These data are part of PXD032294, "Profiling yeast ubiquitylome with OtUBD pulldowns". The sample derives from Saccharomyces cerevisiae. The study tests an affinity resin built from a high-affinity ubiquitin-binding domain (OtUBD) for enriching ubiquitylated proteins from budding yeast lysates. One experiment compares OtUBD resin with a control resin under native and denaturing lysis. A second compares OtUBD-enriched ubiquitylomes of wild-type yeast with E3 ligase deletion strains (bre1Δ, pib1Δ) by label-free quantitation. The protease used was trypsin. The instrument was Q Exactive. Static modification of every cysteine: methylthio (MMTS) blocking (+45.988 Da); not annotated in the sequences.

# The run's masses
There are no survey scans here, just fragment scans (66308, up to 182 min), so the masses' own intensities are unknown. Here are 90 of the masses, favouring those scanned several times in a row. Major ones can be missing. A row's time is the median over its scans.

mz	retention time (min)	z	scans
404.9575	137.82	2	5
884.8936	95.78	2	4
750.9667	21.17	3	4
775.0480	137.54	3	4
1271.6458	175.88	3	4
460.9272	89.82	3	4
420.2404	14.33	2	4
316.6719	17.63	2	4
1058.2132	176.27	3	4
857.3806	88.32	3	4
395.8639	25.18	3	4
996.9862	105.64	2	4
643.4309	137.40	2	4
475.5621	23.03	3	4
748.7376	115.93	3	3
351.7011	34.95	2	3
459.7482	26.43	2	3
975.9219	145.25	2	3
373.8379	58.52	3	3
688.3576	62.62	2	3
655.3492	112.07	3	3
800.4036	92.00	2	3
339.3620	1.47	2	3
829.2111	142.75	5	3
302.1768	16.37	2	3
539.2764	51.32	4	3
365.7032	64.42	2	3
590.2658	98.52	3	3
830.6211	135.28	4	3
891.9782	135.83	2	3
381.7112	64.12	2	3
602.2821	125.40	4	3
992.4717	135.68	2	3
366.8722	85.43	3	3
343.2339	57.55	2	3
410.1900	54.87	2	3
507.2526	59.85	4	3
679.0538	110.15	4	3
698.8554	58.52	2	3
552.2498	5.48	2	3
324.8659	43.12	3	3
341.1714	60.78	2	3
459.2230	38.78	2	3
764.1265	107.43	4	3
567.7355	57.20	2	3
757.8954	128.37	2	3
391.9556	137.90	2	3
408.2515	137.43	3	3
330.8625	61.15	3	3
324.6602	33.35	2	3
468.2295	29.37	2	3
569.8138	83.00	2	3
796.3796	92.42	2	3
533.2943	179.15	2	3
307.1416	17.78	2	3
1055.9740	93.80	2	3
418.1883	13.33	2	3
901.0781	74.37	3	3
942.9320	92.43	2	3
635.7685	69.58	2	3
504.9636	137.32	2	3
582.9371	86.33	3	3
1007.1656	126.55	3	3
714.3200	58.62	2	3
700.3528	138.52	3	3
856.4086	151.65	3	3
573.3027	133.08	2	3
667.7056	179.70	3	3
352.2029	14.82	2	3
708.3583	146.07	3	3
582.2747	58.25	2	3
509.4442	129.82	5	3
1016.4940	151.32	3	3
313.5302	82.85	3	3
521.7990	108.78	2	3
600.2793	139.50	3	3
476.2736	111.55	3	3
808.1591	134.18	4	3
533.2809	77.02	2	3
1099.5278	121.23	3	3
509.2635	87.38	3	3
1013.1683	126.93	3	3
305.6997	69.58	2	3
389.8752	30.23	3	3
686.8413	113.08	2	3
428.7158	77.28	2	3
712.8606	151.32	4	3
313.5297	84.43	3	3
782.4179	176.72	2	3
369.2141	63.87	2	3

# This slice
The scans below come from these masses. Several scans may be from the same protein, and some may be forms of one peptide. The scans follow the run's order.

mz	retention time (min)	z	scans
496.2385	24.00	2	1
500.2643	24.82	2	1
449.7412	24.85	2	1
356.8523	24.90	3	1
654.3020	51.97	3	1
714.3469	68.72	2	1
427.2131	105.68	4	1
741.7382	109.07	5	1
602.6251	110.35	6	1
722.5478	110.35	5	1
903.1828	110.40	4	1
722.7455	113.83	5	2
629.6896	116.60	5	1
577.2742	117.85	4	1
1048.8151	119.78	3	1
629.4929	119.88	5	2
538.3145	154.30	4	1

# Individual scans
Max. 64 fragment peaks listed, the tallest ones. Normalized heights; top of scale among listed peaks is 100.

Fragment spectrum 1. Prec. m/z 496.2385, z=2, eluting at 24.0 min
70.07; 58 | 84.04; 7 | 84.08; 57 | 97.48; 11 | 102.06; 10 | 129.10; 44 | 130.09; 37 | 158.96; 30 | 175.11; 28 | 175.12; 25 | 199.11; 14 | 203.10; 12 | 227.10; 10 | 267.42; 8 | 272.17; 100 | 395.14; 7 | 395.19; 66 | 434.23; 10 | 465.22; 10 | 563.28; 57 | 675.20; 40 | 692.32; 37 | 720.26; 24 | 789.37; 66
Labelled peaks: 175.12 (y1 +R) | 434.23 (y4 +TTG) | 563.28 (y5 +E) | 692.32 (y6 +E) | 789.37 (y7 +P) | 395.19 (y7^2+) | 203.10 (b2 +TT) | 175.11 (a2) | 199.11 (int(TP)) | 227.10 (int(PE)) | 70.07 (imm. P) | 84.04 (imm. E-H2O) | 102.06 (imm. E)
Candidates:
- TTPEETTGR [secure, 99%]
Source protein: DNA polymerase delta subunit 3 (POL32, P47110)

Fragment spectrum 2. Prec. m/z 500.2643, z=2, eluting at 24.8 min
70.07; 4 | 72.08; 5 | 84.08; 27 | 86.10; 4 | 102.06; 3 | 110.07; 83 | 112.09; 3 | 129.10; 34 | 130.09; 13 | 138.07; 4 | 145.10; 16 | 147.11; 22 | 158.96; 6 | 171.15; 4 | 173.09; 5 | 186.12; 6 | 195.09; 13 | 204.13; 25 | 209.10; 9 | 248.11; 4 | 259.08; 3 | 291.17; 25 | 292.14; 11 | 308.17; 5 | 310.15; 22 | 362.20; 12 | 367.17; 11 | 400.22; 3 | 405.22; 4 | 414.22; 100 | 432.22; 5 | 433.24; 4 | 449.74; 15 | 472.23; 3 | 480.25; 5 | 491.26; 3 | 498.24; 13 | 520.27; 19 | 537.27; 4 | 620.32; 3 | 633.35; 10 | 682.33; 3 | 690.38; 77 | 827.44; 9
Labelled peaks: 147.11 (y1 +K) | 204.13 (y2 +G) | 291.17 (y3 +S) | 362.20 (y4 +A) | 433.24 (y5 +A) | 520.27 (y6 +S) | 633.35 (y7 +I) | 690.38 (y8 +G) | 827.44 (y9 +H) | 414.22 (y9^2+) | 449.74 (y10^2+ +A) | 173.09 (b2 +TA) | 310.15 (b3 +H) | 367.17 (b4 +G) | 480.25 (b5 +I) | 129.10 (y1-H2O) | 130.09 (y1-NH3) | 186.12 (y2-H2O) | 405.22 (y9-H2O^2+) | 292.14 (b3-H2O) | 620.32 (b7-H2O) | 145.10 (a2) | 491.26 (prec-H2O^2+) | 195.09 (int(HG)) | 209.10 (int(AH)) | 308.17 (int(HGI)) | 84.08 (imm. K-NH3) | 86.10 (imm. L/I) | 110.07 (imm. H)
Candidates:
- TAHGISAASGK [secure, 99%]
Source protein: Inorganic phosphate transporter PHO84 (PHO84, P25297)

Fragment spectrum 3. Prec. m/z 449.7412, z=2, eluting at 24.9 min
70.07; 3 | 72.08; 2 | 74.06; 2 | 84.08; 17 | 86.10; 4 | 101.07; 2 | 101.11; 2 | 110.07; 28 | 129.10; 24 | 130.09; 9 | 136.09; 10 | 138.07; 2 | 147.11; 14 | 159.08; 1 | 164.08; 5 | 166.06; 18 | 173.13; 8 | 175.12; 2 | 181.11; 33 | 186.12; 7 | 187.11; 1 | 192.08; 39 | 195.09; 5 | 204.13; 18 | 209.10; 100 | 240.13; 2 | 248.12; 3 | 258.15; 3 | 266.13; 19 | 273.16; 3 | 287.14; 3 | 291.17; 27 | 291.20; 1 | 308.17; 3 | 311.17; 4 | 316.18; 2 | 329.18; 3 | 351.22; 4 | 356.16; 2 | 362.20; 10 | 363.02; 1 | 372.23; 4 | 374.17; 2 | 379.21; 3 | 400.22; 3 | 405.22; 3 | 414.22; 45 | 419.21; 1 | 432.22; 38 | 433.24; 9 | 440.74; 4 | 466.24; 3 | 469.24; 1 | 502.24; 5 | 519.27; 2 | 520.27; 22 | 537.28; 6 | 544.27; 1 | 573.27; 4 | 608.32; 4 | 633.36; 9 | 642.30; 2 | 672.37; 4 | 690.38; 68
Relative to scan 2, the neutral mass is about 101.05 Da lighter. Shared peaks include scan 2's y2, y3, y4, y5, y6, y7, y8 and y9^2+. Moved by the same mass: scan 2's b3 to 209.10 (b2 here), b4 to 266.13 (b3 here), b5 to 379.21 (b4 here).
Labelled peaks: 147.11 (y1 +K) | 204.13 (y2 +G) | 291.17 (y3 +S) | 362.20 (y4 +A) | 433.24 (y5 +A) | 520.27 (y6 +S) | 633.36 (y7 +I) | 690.38 (y8 +G) | 414.22 (y9^2+ +H) | 209.10 (b2 +AH) | 266.13 (b3 +G) | 379.21 (b4 +I) | 466.24 (b5 +S) | 537.28 (b6 +A) | 608.32 (b7 +A) | 129.10 (y1-H2O) | 130.09 (y1-NH3) | 186.12 (y2-H2O) | 187.11 (y2-NH3) | 273.16 (y3-H2O) | 672.37 (y8-H2O) | 405.22 (y9-H2O^2+) | 248.12 (b3-H2O) | 519.27 (b6-H2O) | 181.11 (a2) | 351.22 (a4) | 440.74 (prec-H2O^2+) | 159.08 (int(SA)) | 195.09 (int(HG)) | 240.13 (int(GIS-H2O)) | 258.15 (int(GIS)) | 287.14 (int(AASG)) | 308.17 (int(HGI)) | 329.18 (int(GISA)) | 84.08 (imm. K-NH3) | 86.10 (imm. L/I) | 101.11 (imm. K) | 110.07 (imm. H)
Candidates:
- AHGISAASGK [secure, 99%]
Source protein: Inorganic phosphate transporter PHO84 (PHO84, P25297)

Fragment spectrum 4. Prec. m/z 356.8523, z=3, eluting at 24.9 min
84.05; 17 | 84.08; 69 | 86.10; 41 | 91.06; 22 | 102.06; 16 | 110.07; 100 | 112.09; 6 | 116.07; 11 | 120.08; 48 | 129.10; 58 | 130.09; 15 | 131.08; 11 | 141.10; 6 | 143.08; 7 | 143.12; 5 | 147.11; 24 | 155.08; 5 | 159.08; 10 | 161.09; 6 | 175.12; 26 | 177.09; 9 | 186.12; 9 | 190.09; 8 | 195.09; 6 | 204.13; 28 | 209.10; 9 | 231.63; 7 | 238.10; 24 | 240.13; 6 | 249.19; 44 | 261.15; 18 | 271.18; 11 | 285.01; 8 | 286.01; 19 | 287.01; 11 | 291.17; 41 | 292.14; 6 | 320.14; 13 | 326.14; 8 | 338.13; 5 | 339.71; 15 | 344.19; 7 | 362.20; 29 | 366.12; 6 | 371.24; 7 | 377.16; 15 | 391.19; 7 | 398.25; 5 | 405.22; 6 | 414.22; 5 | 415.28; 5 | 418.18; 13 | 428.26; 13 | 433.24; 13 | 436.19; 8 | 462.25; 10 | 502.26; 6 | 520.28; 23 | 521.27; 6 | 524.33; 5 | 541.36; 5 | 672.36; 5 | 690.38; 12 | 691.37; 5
Against scan 2, the neutral mass is about 69.02 Da heavier. Shared peaks include scan 2's y1, y2, y3, y4, y5, y8 and y9^2+. Shifted by that mass: scan 2's b4 to 436.19 (b5 here).
Labelled peaks: 147.11 (y1 +K) | 204.13 (y2 +G) | 291.17 (y3 +S) | 362.20 (y4 +A) | 433.24 (y5 +A) | 690.38 (y8 +GIS) | 414.22 (y9^2+ +H) | 190.09 (b4^2+) | 436.19 (b5 +G) | 129.10 (y1-H2O) | 130.09 (y1-NH3) | 186.12 (y2-H2O) | 344.19 (y4-H2O) | 502.26 (y6-H2O) | 672.36 (y8-H2O) | 405.22 (y9-H2O^2+) | 418.18 (b5-H2O) | 143.08 (a2) | 292.14 (int(T[Dehydrated]AH)) | 84.08 (imm. K-NH3) | 86.10 (imm. L/I) | 110.07 (imm. H)
Candidates:
- ST[Dehydrated]AHGISAASGK [favoured, 65%]
- S[Dehydrated]TAHGISAASGK [outside chance, 20%]
Positional isomers that this scan does not fully resolve.
Source protein: Inorganic phosphate transporter PHO84 (PHO84, P25297)

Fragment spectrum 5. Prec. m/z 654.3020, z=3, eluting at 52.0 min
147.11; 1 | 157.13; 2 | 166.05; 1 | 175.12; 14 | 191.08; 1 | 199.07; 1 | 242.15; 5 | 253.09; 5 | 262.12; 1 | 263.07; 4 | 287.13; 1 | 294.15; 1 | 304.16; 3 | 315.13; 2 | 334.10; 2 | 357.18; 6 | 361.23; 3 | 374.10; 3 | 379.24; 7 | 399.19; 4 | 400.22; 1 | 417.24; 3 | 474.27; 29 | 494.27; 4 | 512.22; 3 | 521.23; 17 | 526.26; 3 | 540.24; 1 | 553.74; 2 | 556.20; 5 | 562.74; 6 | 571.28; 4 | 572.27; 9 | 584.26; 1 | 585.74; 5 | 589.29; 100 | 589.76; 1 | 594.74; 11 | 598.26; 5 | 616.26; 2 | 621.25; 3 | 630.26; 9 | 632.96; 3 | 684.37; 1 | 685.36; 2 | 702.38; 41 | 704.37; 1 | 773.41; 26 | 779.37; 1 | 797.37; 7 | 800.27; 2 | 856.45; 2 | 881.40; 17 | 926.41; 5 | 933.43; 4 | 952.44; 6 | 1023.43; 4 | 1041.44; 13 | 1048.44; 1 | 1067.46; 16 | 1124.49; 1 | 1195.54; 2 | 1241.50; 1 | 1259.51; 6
Labelled peaks: 175.12 (y1 +R) | 304.16 (y2 +E) | 417.24 (y3 +L) | 474.27 (y4 +G) | 589.29 (y5 +N[Deamidated]) | 702.38 (y6 +I) | 773.41 (y7 +A) | 379.24 (b3 +KIH) | 494.27 (b4 +D) | 797.37 (b7 +TSD) | 399.19 (b7^2+) | 926.41 (b8 +E) | 1041.44 (b9 +D) | 521.23 (b9^2+) | 594.74 (b10^2+ +M[Oxidation]) | 1259.51 (b11 +A) | 630.26 (b11^2+) | 287.13 (y2-NH3) | 400.22 (y3-NH3) | 571.28 (y5-H2O) | 572.27 (y5-NH3) | 684.37 (y6-H2O) | 685.36 (y6-NH3) | 856.45 (y8-CH4SO) | 361.23 (b3-H2O) | 779.37 (b7-H2O) | 1023.43 (b9-H2O) | 512.22 (b9-H2O^2+) | 1124.49 (b10-CH4SO) | 585.74 (b10-H2O^2+) | 1241.50 (b11-H2O) | 621.25 (b11-H2O^2+) | 632.96 (prec-CH4SO^3+) | 253.09 (int(HD)) | 263.07 (int(DM[Oxidation])) | 334.10 (int(DM[Oxidation]A)) | 357.18 (int(AIN[Deamidated]G))
Candidates:
- KIHDTSDEDM[Oxidation]AIN[Deamidated]GLER [secure, 99%]
Source protein: Inorganic phosphate transporter PHO84 (PHO84, P25297)

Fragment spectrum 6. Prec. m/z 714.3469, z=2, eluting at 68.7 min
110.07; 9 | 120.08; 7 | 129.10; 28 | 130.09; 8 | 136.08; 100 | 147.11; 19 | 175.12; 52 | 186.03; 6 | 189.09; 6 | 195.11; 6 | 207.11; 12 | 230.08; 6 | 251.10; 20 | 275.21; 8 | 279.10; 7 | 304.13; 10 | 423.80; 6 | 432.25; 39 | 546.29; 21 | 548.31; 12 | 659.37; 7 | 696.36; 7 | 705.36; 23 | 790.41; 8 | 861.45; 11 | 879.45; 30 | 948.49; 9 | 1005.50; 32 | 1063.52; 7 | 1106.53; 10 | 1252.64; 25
Labelled peaks: 147.11 (y1 +K) | 432.25 (y4 +PTS) | 546.29 (y5 +N) | 659.37 (y6 +I) | 790.41 (y7 +M) | 861.45 (y8 +A) | 948.49 (y9 +S) | 1005.50 (y10 +G) | 129.10 (y1-H2O) | 130.09 (y1-NH3) | 304.13 (b3-H2O) | 189.09 (int(TS)) | 251.10 (int(SY)) | 136.08 (imm. Y)
Candidates:
- ASYTGSAMINPTSK [secure, 99%]
Source protein: Sporulation protein RMD1 (RMD1, Q03441)

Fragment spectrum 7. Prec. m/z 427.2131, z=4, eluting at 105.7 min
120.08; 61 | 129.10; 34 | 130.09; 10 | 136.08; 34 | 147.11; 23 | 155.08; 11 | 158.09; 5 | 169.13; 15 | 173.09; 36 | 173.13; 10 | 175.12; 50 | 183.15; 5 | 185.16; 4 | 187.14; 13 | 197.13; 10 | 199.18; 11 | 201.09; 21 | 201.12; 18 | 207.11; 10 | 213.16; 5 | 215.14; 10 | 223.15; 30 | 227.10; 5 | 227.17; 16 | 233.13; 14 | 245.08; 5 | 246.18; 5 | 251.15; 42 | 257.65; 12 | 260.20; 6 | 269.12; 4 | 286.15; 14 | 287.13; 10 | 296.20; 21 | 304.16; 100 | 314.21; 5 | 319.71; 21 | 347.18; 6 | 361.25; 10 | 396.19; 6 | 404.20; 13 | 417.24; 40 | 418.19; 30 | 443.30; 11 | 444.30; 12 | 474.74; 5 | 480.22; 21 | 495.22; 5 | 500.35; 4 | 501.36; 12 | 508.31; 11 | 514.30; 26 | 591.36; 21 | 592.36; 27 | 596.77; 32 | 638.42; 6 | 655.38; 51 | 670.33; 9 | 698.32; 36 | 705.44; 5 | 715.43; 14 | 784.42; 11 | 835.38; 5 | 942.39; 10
Labelled peaks: 175.12 (y1 +R) | 304.16 (y2 +E) | 417.24 (y3 +L) | 514.30 (y4 +P) | 257.65 (y4^2+) | 251.15 (b2 +HL) | 480.22 (b4 +ND) | 698.32 (b6 +FA) | 835.38 (b7 +H) | 418.19 (b7^2+) | 474.74 (b8^2+ +I) | 596.77 (b10^2+ +ED) | 158.09 (y1-NH3) | 286.15 (y2-H2O) | 287.13 (y2-NH3) | 347.18 (b3-H2O) | 223.15 (a2) | 670.33 (a6) | 245.08 (int(ED)) | 495.22 (int(HIED)) | 120.08 (imm. F)
Candidates:
- HLNDFAHIEDPLER [secure, 99%]
Source protein: Inorganic phosphate transporter PHO84 (PHO84, P25297)

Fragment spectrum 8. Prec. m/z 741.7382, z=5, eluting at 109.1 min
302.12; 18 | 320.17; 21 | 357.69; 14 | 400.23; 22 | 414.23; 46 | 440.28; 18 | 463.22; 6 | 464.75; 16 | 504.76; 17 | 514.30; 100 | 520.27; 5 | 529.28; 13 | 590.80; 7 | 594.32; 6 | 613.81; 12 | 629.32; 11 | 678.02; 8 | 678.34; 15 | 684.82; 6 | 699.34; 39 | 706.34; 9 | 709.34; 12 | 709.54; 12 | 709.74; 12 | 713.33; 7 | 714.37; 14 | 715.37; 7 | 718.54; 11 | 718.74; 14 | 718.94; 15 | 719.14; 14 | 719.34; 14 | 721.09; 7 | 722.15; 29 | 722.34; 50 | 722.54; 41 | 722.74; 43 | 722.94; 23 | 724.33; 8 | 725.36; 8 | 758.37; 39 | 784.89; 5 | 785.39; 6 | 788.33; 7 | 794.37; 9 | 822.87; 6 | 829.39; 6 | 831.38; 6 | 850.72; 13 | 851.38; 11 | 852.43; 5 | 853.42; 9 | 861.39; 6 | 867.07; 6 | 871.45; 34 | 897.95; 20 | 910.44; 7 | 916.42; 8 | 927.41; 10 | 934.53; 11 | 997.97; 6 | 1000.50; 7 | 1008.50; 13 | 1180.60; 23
Labelled peaks: 514.30 (y4) | 629.32 (y5 +D) | 758.37 (y6 +E) | 871.45 (y7 +I) | 1008.50 (y8 +H) | 504.76 (y8^2+) | 613.81 (y10^2+ +FA) | 784.89 (y13^2+ +LND) | 853.42 (y14^2+ +H) | 910.44 (y15^2+ +N) | 850.72 (y22^3+) | 927.41 (y24^3+ +TE) | 463.22 (b7^2+) | 719.34 (y12-H2O^2+) | 320.17 (b3-H3PO4) | 714.37 (b6-H3PO4) | 357.69 (b6-H3PO4^2+) | 414.23 (b7-H3PO4^2+) | 464.75 (b8-H3PO4^2+) | 529.28 (b9-H3PO4^2+) | 722.15 (prec-H3PO4^5+) | 722.34 (prec-H3PO4^5+ isotope) | 722.54 (prec-H3PO4^5+ 2nd isotope) | 722.74 (prec-H3PO4^5+ 3rd isotope) | 785.39 (y13^2+ isotope)
Candidates:
- S[Phospho]LHKEHLTEGGNM[Oxidation]AFHNHLNDFAHIEDPLER [favoured, 80%]
Source protein: Inorganic phosphate transporter PHO84 (PHO84, P25297), if the peptide is right

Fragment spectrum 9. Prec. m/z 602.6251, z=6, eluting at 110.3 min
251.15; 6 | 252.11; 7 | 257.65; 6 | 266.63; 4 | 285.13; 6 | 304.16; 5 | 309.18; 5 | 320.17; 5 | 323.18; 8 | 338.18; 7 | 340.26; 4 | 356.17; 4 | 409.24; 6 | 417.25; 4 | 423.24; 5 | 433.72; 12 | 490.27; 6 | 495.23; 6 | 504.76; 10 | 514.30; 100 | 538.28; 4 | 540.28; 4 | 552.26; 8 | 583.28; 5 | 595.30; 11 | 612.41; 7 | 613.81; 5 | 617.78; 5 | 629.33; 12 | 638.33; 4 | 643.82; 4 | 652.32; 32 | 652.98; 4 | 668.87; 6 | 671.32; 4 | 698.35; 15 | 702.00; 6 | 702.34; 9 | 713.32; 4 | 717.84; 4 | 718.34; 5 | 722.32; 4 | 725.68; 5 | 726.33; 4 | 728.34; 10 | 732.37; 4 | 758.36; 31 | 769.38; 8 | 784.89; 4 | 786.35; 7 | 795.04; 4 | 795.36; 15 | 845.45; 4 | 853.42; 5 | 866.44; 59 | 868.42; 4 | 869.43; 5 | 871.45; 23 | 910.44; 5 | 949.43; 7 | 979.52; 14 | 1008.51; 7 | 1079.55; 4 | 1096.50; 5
Labelled peaks: 304.16 (y2 +ER) | 417.25 (y3 +L) | 514.30 (y4 +P) | 257.65 (y4^2+) | 629.33 (y5 +D) | 758.36 (y6 +E) | 871.45 (y7 +I) | 1008.51 (y8 +H) | 504.76 (y8^2+) | 1079.55 (y9 +A) | 540.28 (y9^2+) | 613.81 (y10^2+ +F) | 671.32 (y11^2+ +D) | 728.34 (y12^2+ +N) | 784.89 (y13^2+ +L) | 853.42 (y14^2+ +H) | 910.44 (y15^2+ +N) | 652.98 (y16^3+ +H) | 702.00 (y17^3+ +F) | 725.68 (y18^3+ +A) | 338.18 (b3 +SLH) | 732.37 (b6 +KEH) | 845.45 (b7 +L) | 423.24 (b7^2+) | 538.28 (b9^2+ +TE) | 595.30 (b11^2+ +GG) | 652.32 (b12^2+ +N) | 717.84 (b13^2+ +M) | 795.04 (b21^3+) | 320.17 (b3-H2O) | 251.15 (int(LH)) | 252.11 (int(HN)) | 285.13 (int(FH)) | 356.17 (int(AFH)) | 702.34 (y17^3+ isotope) | 718.34 (b13^2+ isotope)
Candidates:
- SLHKEHLTEGGNMAFHNHLNDFAHIEDPLER picked at isotope +2 [secure, 98%]
Source protein: Inorganic phosphate transporter PHO84 (PHO84, P25297)

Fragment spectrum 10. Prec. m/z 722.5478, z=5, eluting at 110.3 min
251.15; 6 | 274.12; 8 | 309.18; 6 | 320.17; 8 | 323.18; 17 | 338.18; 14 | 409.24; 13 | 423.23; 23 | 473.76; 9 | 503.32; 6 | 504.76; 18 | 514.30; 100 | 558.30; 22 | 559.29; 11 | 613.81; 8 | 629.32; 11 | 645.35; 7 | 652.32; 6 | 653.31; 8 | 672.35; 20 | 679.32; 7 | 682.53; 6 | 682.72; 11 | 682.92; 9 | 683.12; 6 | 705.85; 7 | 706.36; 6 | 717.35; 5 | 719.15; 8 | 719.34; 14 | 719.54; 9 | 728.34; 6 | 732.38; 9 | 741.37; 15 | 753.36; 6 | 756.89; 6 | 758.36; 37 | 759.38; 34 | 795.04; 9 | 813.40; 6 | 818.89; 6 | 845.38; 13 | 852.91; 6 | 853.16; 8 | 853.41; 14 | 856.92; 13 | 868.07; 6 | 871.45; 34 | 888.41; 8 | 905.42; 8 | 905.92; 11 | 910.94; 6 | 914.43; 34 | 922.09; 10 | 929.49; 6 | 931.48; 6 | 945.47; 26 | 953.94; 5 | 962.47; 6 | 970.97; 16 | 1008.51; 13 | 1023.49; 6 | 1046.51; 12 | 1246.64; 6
Labelled peaks: 514.30 (y4) | 629.32 (y5 +D) | 758.36 (y6 +E) | 871.45 (y7 +I) | 1008.51 (y8 +H) | 504.76 (y8^2+) | 613.81 (y10^2+ +FA) | 853.41 (y14^2+) | 888.41 (y23^3+) | 922.09 (y24^3+ +T) | 682.53 (y29^5+) | 338.18 (b3 +SLH) | 732.38 (b6 +KEH) | 423.23 (b7^2+ +L) | 473.76 (b8^2+ +T) | 652.32 (b12^2+) | 753.36 (b14^2+ +MA) | 795.04 (b21^3+) | 719.34 (y12-H2O^2+) | 320.17 (b3-H2O) | 929.49 (b8-NH3) | 719.15 (prec-NH3^5+) | 251.15 (int(LH)) | 682.72 (y29^5+ isotope) | 682.92 (y29^5+ 2nd isotope) | 683.12 (y29^5+ 3rd isotope)
Candidates:
- SLHKEHLTEGGNMAFHNHLNDFAHIEDPLER [secure, 99%]
Source protein: Inorganic phosphate transporter PHO84 (PHO84, P25297)

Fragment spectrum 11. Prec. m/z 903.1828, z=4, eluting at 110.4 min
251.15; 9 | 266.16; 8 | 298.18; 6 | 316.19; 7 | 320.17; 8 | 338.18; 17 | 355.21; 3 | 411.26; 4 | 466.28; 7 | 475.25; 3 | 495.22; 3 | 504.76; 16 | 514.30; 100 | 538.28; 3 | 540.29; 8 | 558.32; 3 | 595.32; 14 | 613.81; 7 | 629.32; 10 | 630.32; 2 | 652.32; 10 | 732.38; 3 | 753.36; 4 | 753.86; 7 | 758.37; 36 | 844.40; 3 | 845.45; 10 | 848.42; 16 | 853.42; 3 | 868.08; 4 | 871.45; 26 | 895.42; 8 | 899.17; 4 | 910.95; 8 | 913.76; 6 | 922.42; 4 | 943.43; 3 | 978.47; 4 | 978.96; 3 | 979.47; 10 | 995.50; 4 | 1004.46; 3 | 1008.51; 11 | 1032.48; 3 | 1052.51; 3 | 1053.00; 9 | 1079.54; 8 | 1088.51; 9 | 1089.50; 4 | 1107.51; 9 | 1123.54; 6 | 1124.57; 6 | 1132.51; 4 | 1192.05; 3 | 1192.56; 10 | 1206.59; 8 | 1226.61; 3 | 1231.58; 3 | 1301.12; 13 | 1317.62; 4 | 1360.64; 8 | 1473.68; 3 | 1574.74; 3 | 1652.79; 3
Labelled peaks: 514.30 (y4) | 629.32 (y5 +D) | 758.37 (y6 +E) | 871.45 (y7 +I) | 1008.51 (y8 +H) | 504.76 (y8^2+) | 1079.54 (y9 +A) | 1226.61 (y10 +F) | 613.81 (y10^2+) | 853.42 (y14^2+) | 978.96 (y16^2+ +HN) | 1052.51 (y17^2+ +F) | 338.18 (b3 +SLH) | 466.28 (b4 +K) | 595.32 (b5 +E) | 732.38 (b6 +H) | 845.45 (b7 +L) | 538.28 (b9^2+ +TE) | 652.32 (b12^2+ +GGN) | 753.36 (b14^2+ +MA) | 1652.79 (b15 +F) | 895.42 (b16^2+ +H) | 1192.05 (b21^2+) | 1301.12 (b23^2+ +FA) | 1032.48 (b27^3+) | 844.40 (y14-H2O^2+) | 320.17 (b3-H2O) | 943.43 (b17-H2O^2+) | 1360.64 (b24-H2O^2+) | 251.15 (int(LH)) | 266.16 (int(HK)) | 495.22 (int(HIED)) | 753.86 (b14^2+ isotope) | 979.47 (y16^2+ isotope) | 1192.56 (b21^2+ isotope)
Candidates:
- SLHKEHLTEGGNMAFHNHLNDFAHIEDPLER picked at isotope +1 [favoured, 80%]
- SLHKEHLTEGGNMAFHN[Deamidated]HLNDFAHIEDPLER [outside chance, 20%]
The extra dalton could be deamidation or an isotope peak.
Source protein: Inorganic phosphate transporter PHO84 (PHO84, P25297)

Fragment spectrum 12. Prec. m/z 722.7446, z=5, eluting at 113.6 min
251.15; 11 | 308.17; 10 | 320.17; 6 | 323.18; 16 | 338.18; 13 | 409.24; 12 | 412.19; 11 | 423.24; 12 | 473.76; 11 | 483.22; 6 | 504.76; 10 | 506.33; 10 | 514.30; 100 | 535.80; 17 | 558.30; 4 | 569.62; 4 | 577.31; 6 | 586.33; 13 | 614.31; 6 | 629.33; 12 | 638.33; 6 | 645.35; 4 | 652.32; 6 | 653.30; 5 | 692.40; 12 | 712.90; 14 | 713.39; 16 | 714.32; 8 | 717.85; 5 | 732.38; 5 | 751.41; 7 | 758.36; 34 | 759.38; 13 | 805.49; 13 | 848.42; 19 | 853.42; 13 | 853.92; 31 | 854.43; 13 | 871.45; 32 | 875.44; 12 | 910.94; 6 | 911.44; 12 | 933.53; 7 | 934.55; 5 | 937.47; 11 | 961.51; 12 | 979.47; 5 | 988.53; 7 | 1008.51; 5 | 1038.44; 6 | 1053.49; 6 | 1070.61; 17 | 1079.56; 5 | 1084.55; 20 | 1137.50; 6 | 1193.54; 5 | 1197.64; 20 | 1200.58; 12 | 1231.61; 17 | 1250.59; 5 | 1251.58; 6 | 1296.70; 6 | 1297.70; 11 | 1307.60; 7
Labelled peaks: 514.30 (y4) | 629.33 (y5 +D) | 758.36 (y6 +E) | 871.45 (y7 +I) | 1008.51 (y8 +H) | 504.76 (y8^2+) | 1079.56 (y9 +A) | 853.92 (y14^2+) | 569.62 (y14^3+) | 910.94 (y15^2+ +N) | 979.47 (y16^2+ +H) | 653.30 (y16^3+) | 338.18 (b3 +SLH) | 732.38 (b6 +KEH) | 423.24 (b7^2+ +L) | 473.76 (b8^2+ +T) | 652.32 (b12^2+) | 717.85 (b13^2+ +M) | 854.43 (y7-NH3) | 320.17 (b3-H2O) | 577.31 (b5-H2O) | 251.15 (int(LH)) | 911.44 (y15^2+ isotope)
Candidates:
- SLHKEHLTEGGNMAFHNHLN[Deamidated]DFAHIEDPLER [uncertain, 45%]
- SLHKEHLTEGGNMAFHN[Deamidated]HLNDFAHIEDPLER [uncertain, 45%]
Positional isomers that this scan does not fully resolve.
Source protein: Inorganic phosphate transporter PHO84 (PHO84, P25297)

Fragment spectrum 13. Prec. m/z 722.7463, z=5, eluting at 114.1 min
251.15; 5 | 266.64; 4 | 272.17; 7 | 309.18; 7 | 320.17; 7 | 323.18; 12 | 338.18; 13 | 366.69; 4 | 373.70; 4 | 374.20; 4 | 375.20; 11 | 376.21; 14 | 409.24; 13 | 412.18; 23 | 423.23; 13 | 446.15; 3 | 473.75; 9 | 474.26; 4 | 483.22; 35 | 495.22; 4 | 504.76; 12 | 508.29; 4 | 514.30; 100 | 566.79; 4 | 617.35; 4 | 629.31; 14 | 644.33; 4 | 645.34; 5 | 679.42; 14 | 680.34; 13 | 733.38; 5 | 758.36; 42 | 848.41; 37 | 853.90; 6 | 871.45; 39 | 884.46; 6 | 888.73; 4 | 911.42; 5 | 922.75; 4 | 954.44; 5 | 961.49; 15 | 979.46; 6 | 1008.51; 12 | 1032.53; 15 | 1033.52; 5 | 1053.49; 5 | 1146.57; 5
Against scan 10, this peptide measures about 0.99 Da heavier. Shared peaks include scan 10's b3, b7^2+, y4, y6, y7, y8 and y8^2+. Moved by the same mass, divided by the ion's charge: scan 10's y14^2+ to 853.90, y23^3+ to 888.73.
Labelled peaks: 514.30 (y4) | 758.36 (y6 +ED) | 871.45 (y7 +I) | 1008.51 (y8 +H) | 504.76 (y8^2+) | 853.90 (y14^2+) | 979.46 (y16^2+ +HN) | 888.73 (y23^3+) | 338.18 (b3 +SLH) | 366.69 (b6^2+ +KEH) | 423.23 (b7^2+ +L) | 566.79 (b10^2+ +TEG) | 320.17 (b3-H2O) | 251.15 (int(LH)) | 495.22 (int(HIED)) | 508.29 (int(LHKE))
Candidates:
- SLHKEHLTEGGNMAFHNHLN[Deamidated]DFAHIEDPLER [uncertain, 50%]
- SLHKEHLTEGGNMAFHN[Deamidated]HLNDFAHIEDPLER [outside chance, 20%]
- SLHKEHLTEGGNMAFHNHLNDFAHIEDPLER picked at isotope +1 [outside chance, 10%]
Source protein: Inorganic phosphate transporter PHO84 (PHO84, P25297), if the peptide is right

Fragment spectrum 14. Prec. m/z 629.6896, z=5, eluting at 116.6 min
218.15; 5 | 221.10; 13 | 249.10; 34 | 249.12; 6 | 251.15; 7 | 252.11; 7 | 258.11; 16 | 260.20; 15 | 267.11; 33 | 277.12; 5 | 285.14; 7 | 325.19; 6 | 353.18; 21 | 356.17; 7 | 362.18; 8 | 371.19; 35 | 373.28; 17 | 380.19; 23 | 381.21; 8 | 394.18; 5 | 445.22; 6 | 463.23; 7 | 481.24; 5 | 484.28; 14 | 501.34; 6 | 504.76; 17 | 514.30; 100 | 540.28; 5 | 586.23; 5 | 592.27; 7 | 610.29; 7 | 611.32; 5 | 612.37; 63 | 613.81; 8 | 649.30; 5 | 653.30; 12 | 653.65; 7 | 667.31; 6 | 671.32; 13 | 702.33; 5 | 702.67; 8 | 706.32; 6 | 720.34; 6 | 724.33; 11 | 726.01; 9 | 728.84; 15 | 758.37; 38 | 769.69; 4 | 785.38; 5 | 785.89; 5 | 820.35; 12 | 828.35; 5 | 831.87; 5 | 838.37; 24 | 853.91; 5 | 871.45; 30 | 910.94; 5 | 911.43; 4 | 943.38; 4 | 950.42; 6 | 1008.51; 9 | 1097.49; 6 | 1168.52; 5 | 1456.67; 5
Compared with scan 10, the neutral mass is about 464.29 Da lighter. Shared peaks include scan 10's y4, y6, y7, y8, y8^2+ and y10^2+.
Labelled peaks: 514.30 (y4) | 758.37 (y6 +ED) | 871.45 (y7 +I) | 1008.51 (y8 +H) | 504.76 (y8^2+) | 540.28 (y9^2+ +A) | 613.81 (y10^2+ +F) | 671.32 (y11^2+ +D) | 1456.67 (y12 +N[Deamidated]) | 728.84 (y12^2+) | 785.38 (y13^2+ +L) | 853.91 (y14^2+ +H) | 910.94 (y15^2+ +N) | 653.30 (y16^3+ +H) | 702.33 (y17^3+ +F) | 726.01 (y18^3+ +A) | 769.69 (y19^3+ +M) | 267.11 (b2 +EH) | 380.19 (b3 +L) | 481.24 (b4 +T) | 610.29 (b5 +E) | 667.31 (b6 +G) | 724.33 (b7 +G) | 838.37 (b8 +N) | 611.32 (y5-H2O) | 249.10 (b2-H2O) | 362.18 (b3-H2O) | 463.23 (b4-H2O) | 592.27 (b5-H2O) | 649.30 (b6-H2O) | 706.32 (b7-H2O) | 820.35 (b8-H2O) | 251.15 (int(HL)) | 252.11 (int(HN)) | 285.14 (int(FH)) | 356.17 (int(AFH)) | 702.67 (y17^3+ isotope) | 785.89 (y13^2+ isotope)
Candidates:
- EHLTEGGNMAFHNHLN[Deamidated]DFAHIEDPLER [secure, 99%]
Source protein: Inorganic phosphate transporter PHO84 (PHO84, P25297)

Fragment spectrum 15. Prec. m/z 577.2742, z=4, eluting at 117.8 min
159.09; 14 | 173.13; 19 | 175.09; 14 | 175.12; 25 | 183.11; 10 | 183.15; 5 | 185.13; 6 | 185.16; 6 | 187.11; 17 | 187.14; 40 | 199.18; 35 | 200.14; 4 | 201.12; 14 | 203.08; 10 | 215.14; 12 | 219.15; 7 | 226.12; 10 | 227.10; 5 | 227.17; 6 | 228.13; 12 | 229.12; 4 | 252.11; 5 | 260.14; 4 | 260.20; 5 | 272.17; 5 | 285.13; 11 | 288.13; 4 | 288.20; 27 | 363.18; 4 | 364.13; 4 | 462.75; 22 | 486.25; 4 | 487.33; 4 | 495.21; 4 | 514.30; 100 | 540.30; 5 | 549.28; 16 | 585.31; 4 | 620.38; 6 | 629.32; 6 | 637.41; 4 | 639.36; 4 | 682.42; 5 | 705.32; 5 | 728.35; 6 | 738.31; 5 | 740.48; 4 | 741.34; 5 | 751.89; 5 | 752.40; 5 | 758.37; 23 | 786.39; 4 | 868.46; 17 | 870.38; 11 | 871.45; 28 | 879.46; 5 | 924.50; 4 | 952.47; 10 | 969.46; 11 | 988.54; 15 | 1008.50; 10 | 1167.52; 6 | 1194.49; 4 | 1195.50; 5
Relative to scan 10, this peptide measures about 1302.63 Da lighter. The peaks in common include that scan's y4, y5, y6, y7 and y8.
Labelled peaks: 175.12 (y1 +R) | 514.30 (y4 +PLE) | 629.32 (y5 +D) | 758.37 (y6 +E) | 871.45 (y7 +I) | 1008.50 (y8 +H) | 728.35 (y12^2+) | 203.08 (b2 +MA) | 738.31 (b6) | 741.34 (y6-NH3) | 175.09 (a2)
Candidates:
- MAFHNHLNDFAHIEDPLER [secure, 99%]
Source protein: Inorganic phosphate transporter PHO84 (PHO84, P25297)

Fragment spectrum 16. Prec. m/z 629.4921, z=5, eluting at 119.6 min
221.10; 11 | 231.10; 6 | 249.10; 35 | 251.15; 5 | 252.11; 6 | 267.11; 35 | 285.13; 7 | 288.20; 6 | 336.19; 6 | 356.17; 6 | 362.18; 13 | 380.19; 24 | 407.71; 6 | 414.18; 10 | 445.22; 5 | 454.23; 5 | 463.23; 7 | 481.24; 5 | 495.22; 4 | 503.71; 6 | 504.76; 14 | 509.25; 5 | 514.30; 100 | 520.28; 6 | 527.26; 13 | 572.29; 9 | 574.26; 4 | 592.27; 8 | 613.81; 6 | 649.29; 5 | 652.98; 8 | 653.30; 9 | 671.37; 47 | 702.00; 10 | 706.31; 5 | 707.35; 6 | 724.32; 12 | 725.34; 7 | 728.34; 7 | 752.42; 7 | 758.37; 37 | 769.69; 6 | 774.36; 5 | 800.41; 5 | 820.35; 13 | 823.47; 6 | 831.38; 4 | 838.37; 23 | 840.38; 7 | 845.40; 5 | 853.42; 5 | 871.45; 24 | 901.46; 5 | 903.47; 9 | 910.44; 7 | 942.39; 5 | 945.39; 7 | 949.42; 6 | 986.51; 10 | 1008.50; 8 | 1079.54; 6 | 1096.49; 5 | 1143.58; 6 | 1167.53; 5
Compared with scan 14, this peptide measures about 0.99 Da lighter. Recurring here: that scan's b7, b8, y4, y6, y7, y8, y8^2+ and y10^2+. Shifted by that mass, divided by the ion's charge: scan 14's y12^2+ to 728.34, y14^2+ to 853.42, y15^2+ to 910.44, y16^3+ to 652.98, y17^3+ to 702.00.
Labelled peaks: 514.30 (y4) | 758.37 (y6 +ED) | 871.45 (y7 +I) | 1008.50 (y8 +H) | 504.76 (y8^2+) | 1079.54 (y9 +A) | 613.81 (y10^2+ +F) | 728.34 (y12^2+ +ND) | 853.42 (y14^2+ +HL) | 910.44 (y15^2+ +N) | 652.98 (y16^3+ +H) | 702.00 (y17^3+ +F) | 845.40 (y22^3+) | 267.11 (b2 +EH) | 380.19 (b3 +L) | 481.24 (b4 +T) | 724.32 (b7 +EGG) | 838.37 (b8 +N) | 249.10 (b2-H2O) | 362.18 (b3-H2O) | 463.23 (b4-H2O) | 592.27 (b5-H2O) | 649.29 (b6-H2O) | 706.31 (b7-H2O) | 820.35 (b8-H2O) | 231.10 (int(TE)) | 251.15 (int(HL)) | 252.11 (int(HN)) | 285.13 (int(FH)) | 356.17 (int(AFH)) | 495.22 (int(HIED))
Candidates:
- EHLTEGGNMAFHNHLNDFAHIEDPLER [secure, 99%]
Source protein: Inorganic phosphate transporter PHO84 (PHO84, P25297)

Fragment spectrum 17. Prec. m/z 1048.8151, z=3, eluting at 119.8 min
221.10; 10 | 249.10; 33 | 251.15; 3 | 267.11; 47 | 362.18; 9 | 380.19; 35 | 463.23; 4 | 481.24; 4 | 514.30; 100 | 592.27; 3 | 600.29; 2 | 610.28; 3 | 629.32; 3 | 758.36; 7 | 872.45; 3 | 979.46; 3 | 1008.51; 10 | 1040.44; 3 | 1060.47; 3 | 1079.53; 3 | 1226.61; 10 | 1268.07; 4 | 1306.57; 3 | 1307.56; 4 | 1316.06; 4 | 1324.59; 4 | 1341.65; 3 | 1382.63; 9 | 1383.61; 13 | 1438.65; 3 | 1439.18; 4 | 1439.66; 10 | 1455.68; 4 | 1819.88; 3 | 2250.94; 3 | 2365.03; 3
Same neutral mass as scan 14, in a different charge state, but 3 min later. A modification may sit on another residue here, which would move the fragments between the two sites. Shared peaks include that scan's b2, b3, b4, b5, y4, y6 and y8.
Labelled peaks: 514.30 (y4) | 629.32 (y5 +D) | 758.36 (y6 +E) | 1008.51 (y8 +HI) | 1079.53 (y9 +A) | 1226.61 (y10 +F) | 1341.65 (y11 +D) | 1455.68 (y12 +N) | 979.46 (y16^2+) | 1268.07 (y22^2+) | 1439.66 (y25^2+ +LTE) | 267.11 (b2 +EH) | 380.19 (b3 +L) | 481.24 (b4 +T) | 610.28 (b5 +E) | 1040.44 (b10) | 1316.06 (b23^2+) | 1438.65 (y12-NH3) | 249.10 (b2-H2O) | 362.18 (b3-H2O) | 463.23 (b4-H2O) | 592.27 (b5-H2O) | 1306.57 (b12-H2O) | 1307.56 (b12-NH3) | 251.15 (int(HL))
Candidates:
- EHLTEGGNMAFHN[Deamidated]HLNDFAHIEDPLER [probable, 85%]
Source protein: Inorganic phosphate transporter PHO84 (PHO84, P25297)

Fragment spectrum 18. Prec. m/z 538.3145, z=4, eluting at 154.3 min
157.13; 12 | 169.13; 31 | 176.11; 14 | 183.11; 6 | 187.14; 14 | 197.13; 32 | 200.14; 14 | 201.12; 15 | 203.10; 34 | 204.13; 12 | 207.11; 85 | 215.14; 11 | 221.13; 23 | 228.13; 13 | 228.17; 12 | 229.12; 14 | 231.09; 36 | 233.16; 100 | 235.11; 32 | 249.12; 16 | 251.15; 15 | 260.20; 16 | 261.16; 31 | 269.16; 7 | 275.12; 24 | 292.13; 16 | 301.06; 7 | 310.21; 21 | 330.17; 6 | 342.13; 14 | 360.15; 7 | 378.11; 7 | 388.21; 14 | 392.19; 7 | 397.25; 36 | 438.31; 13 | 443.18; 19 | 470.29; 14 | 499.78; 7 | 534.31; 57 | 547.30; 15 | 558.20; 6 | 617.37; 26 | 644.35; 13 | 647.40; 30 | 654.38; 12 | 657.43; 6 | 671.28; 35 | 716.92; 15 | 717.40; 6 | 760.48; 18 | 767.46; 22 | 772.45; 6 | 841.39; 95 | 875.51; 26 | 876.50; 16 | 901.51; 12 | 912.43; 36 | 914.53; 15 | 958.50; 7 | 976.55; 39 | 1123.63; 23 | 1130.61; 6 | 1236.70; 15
Labelled peaks: 260.20 (y2 +LK) | 397.25 (y3 +H) | 534.31 (y4 +H) | 647.40 (y5 +I) | 760.48 (y6 +L) | 875.51 (y7 +D) | 976.55 (y8 +T) | 1123.63 (y9 +F) | 1236.70 (y10 +L) | 716.92 (y12^2+ +PV) | 261.16 (b2 +LF) | 914.53 (b8) | 772.45 (y13-NH3^2+) | 233.16 (a2) | 310.21 (int(PVL)) | 330.17 (int(TEV)) | 388.21 (int(IHH)) | 438.31 (int(KPVL))
Candidates:
- LFTEVKPVLFTDLIHHLK [secure, 99%]
Source protein: DNA polymerase delta subunit 3 (POL32, P47110)

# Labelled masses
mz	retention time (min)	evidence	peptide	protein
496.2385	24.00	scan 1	TTPEETTGR	POL32
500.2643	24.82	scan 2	TAHGISAASGK	PHO84
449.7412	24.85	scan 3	AHGISAASGK	PHO84
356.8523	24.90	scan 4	ST[Dehydrated]AHGISAASGK (site uncertain)	PHO84
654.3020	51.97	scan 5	KIHDTSDEDM[Oxidation]AIN[Deamidated]GLER	PHO84
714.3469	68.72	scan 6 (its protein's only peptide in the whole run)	ASYTGSAMINPTSK	RMD1 (rests on one peptide)
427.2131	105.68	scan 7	HLNDFAHIEDPLER	PHO84
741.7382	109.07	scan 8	S[Phospho]LHKEHLTEGGNM[Oxidation]AFHNHLNDFAHIEDPLER (uncertain)	PHO84, if the peptide is right
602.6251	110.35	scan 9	SLHKEHLTEGGNMAFHNHLNDFAHIEDPLER picked at isotope +2	PHO84
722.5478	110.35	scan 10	SLHKEHLTEGGNMAFHNHLNDFAHIEDPLER	PHO84
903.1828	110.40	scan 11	SLHKEHLTEGGNMAFHNHLNDFAHIEDPLER picked at isotope +1 (uncertain)	PHO84
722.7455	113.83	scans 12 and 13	SLHKEHLTEGGNMAFHNHLN[Deamidated]DFAHIEDPLER (uncertain)	PHO84, if the peptide is right
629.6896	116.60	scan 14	EHLTEGGNMAFHNHLN[Deamidated]DFAHIEDPLER	PHO84
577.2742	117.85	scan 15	MAFHNHLNDFAHIEDPLER	PHO84
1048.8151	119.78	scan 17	EHLTEGGNMAFHN[Deamidated]HLNDFAHIEDPLER	PHO84
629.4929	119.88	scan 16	EHLTEGGNMAFHNHLNDFAHIEDPLER	PHO84
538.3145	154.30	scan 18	LFTEVKPVLFTDLIHHLK	POL32

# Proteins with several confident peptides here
- Scans 1 and 18: 2 peptides of DNA polymerase delta subunit 3 (POL32, P47110). These scans cover residues 13-30 and 146-154 of its 350 residues.
- Scans 2, 3, 4, 5, 7, 9, 10, 11, 12, 14, 15, 16 and 17: 8 peptides of Inorganic phosphate transporter PHO84 (PHO84, P25297). These scans cover residues 15-45, 298-314 and 481-492 of its 587 residues. Scans 8 and 13 may belong here too.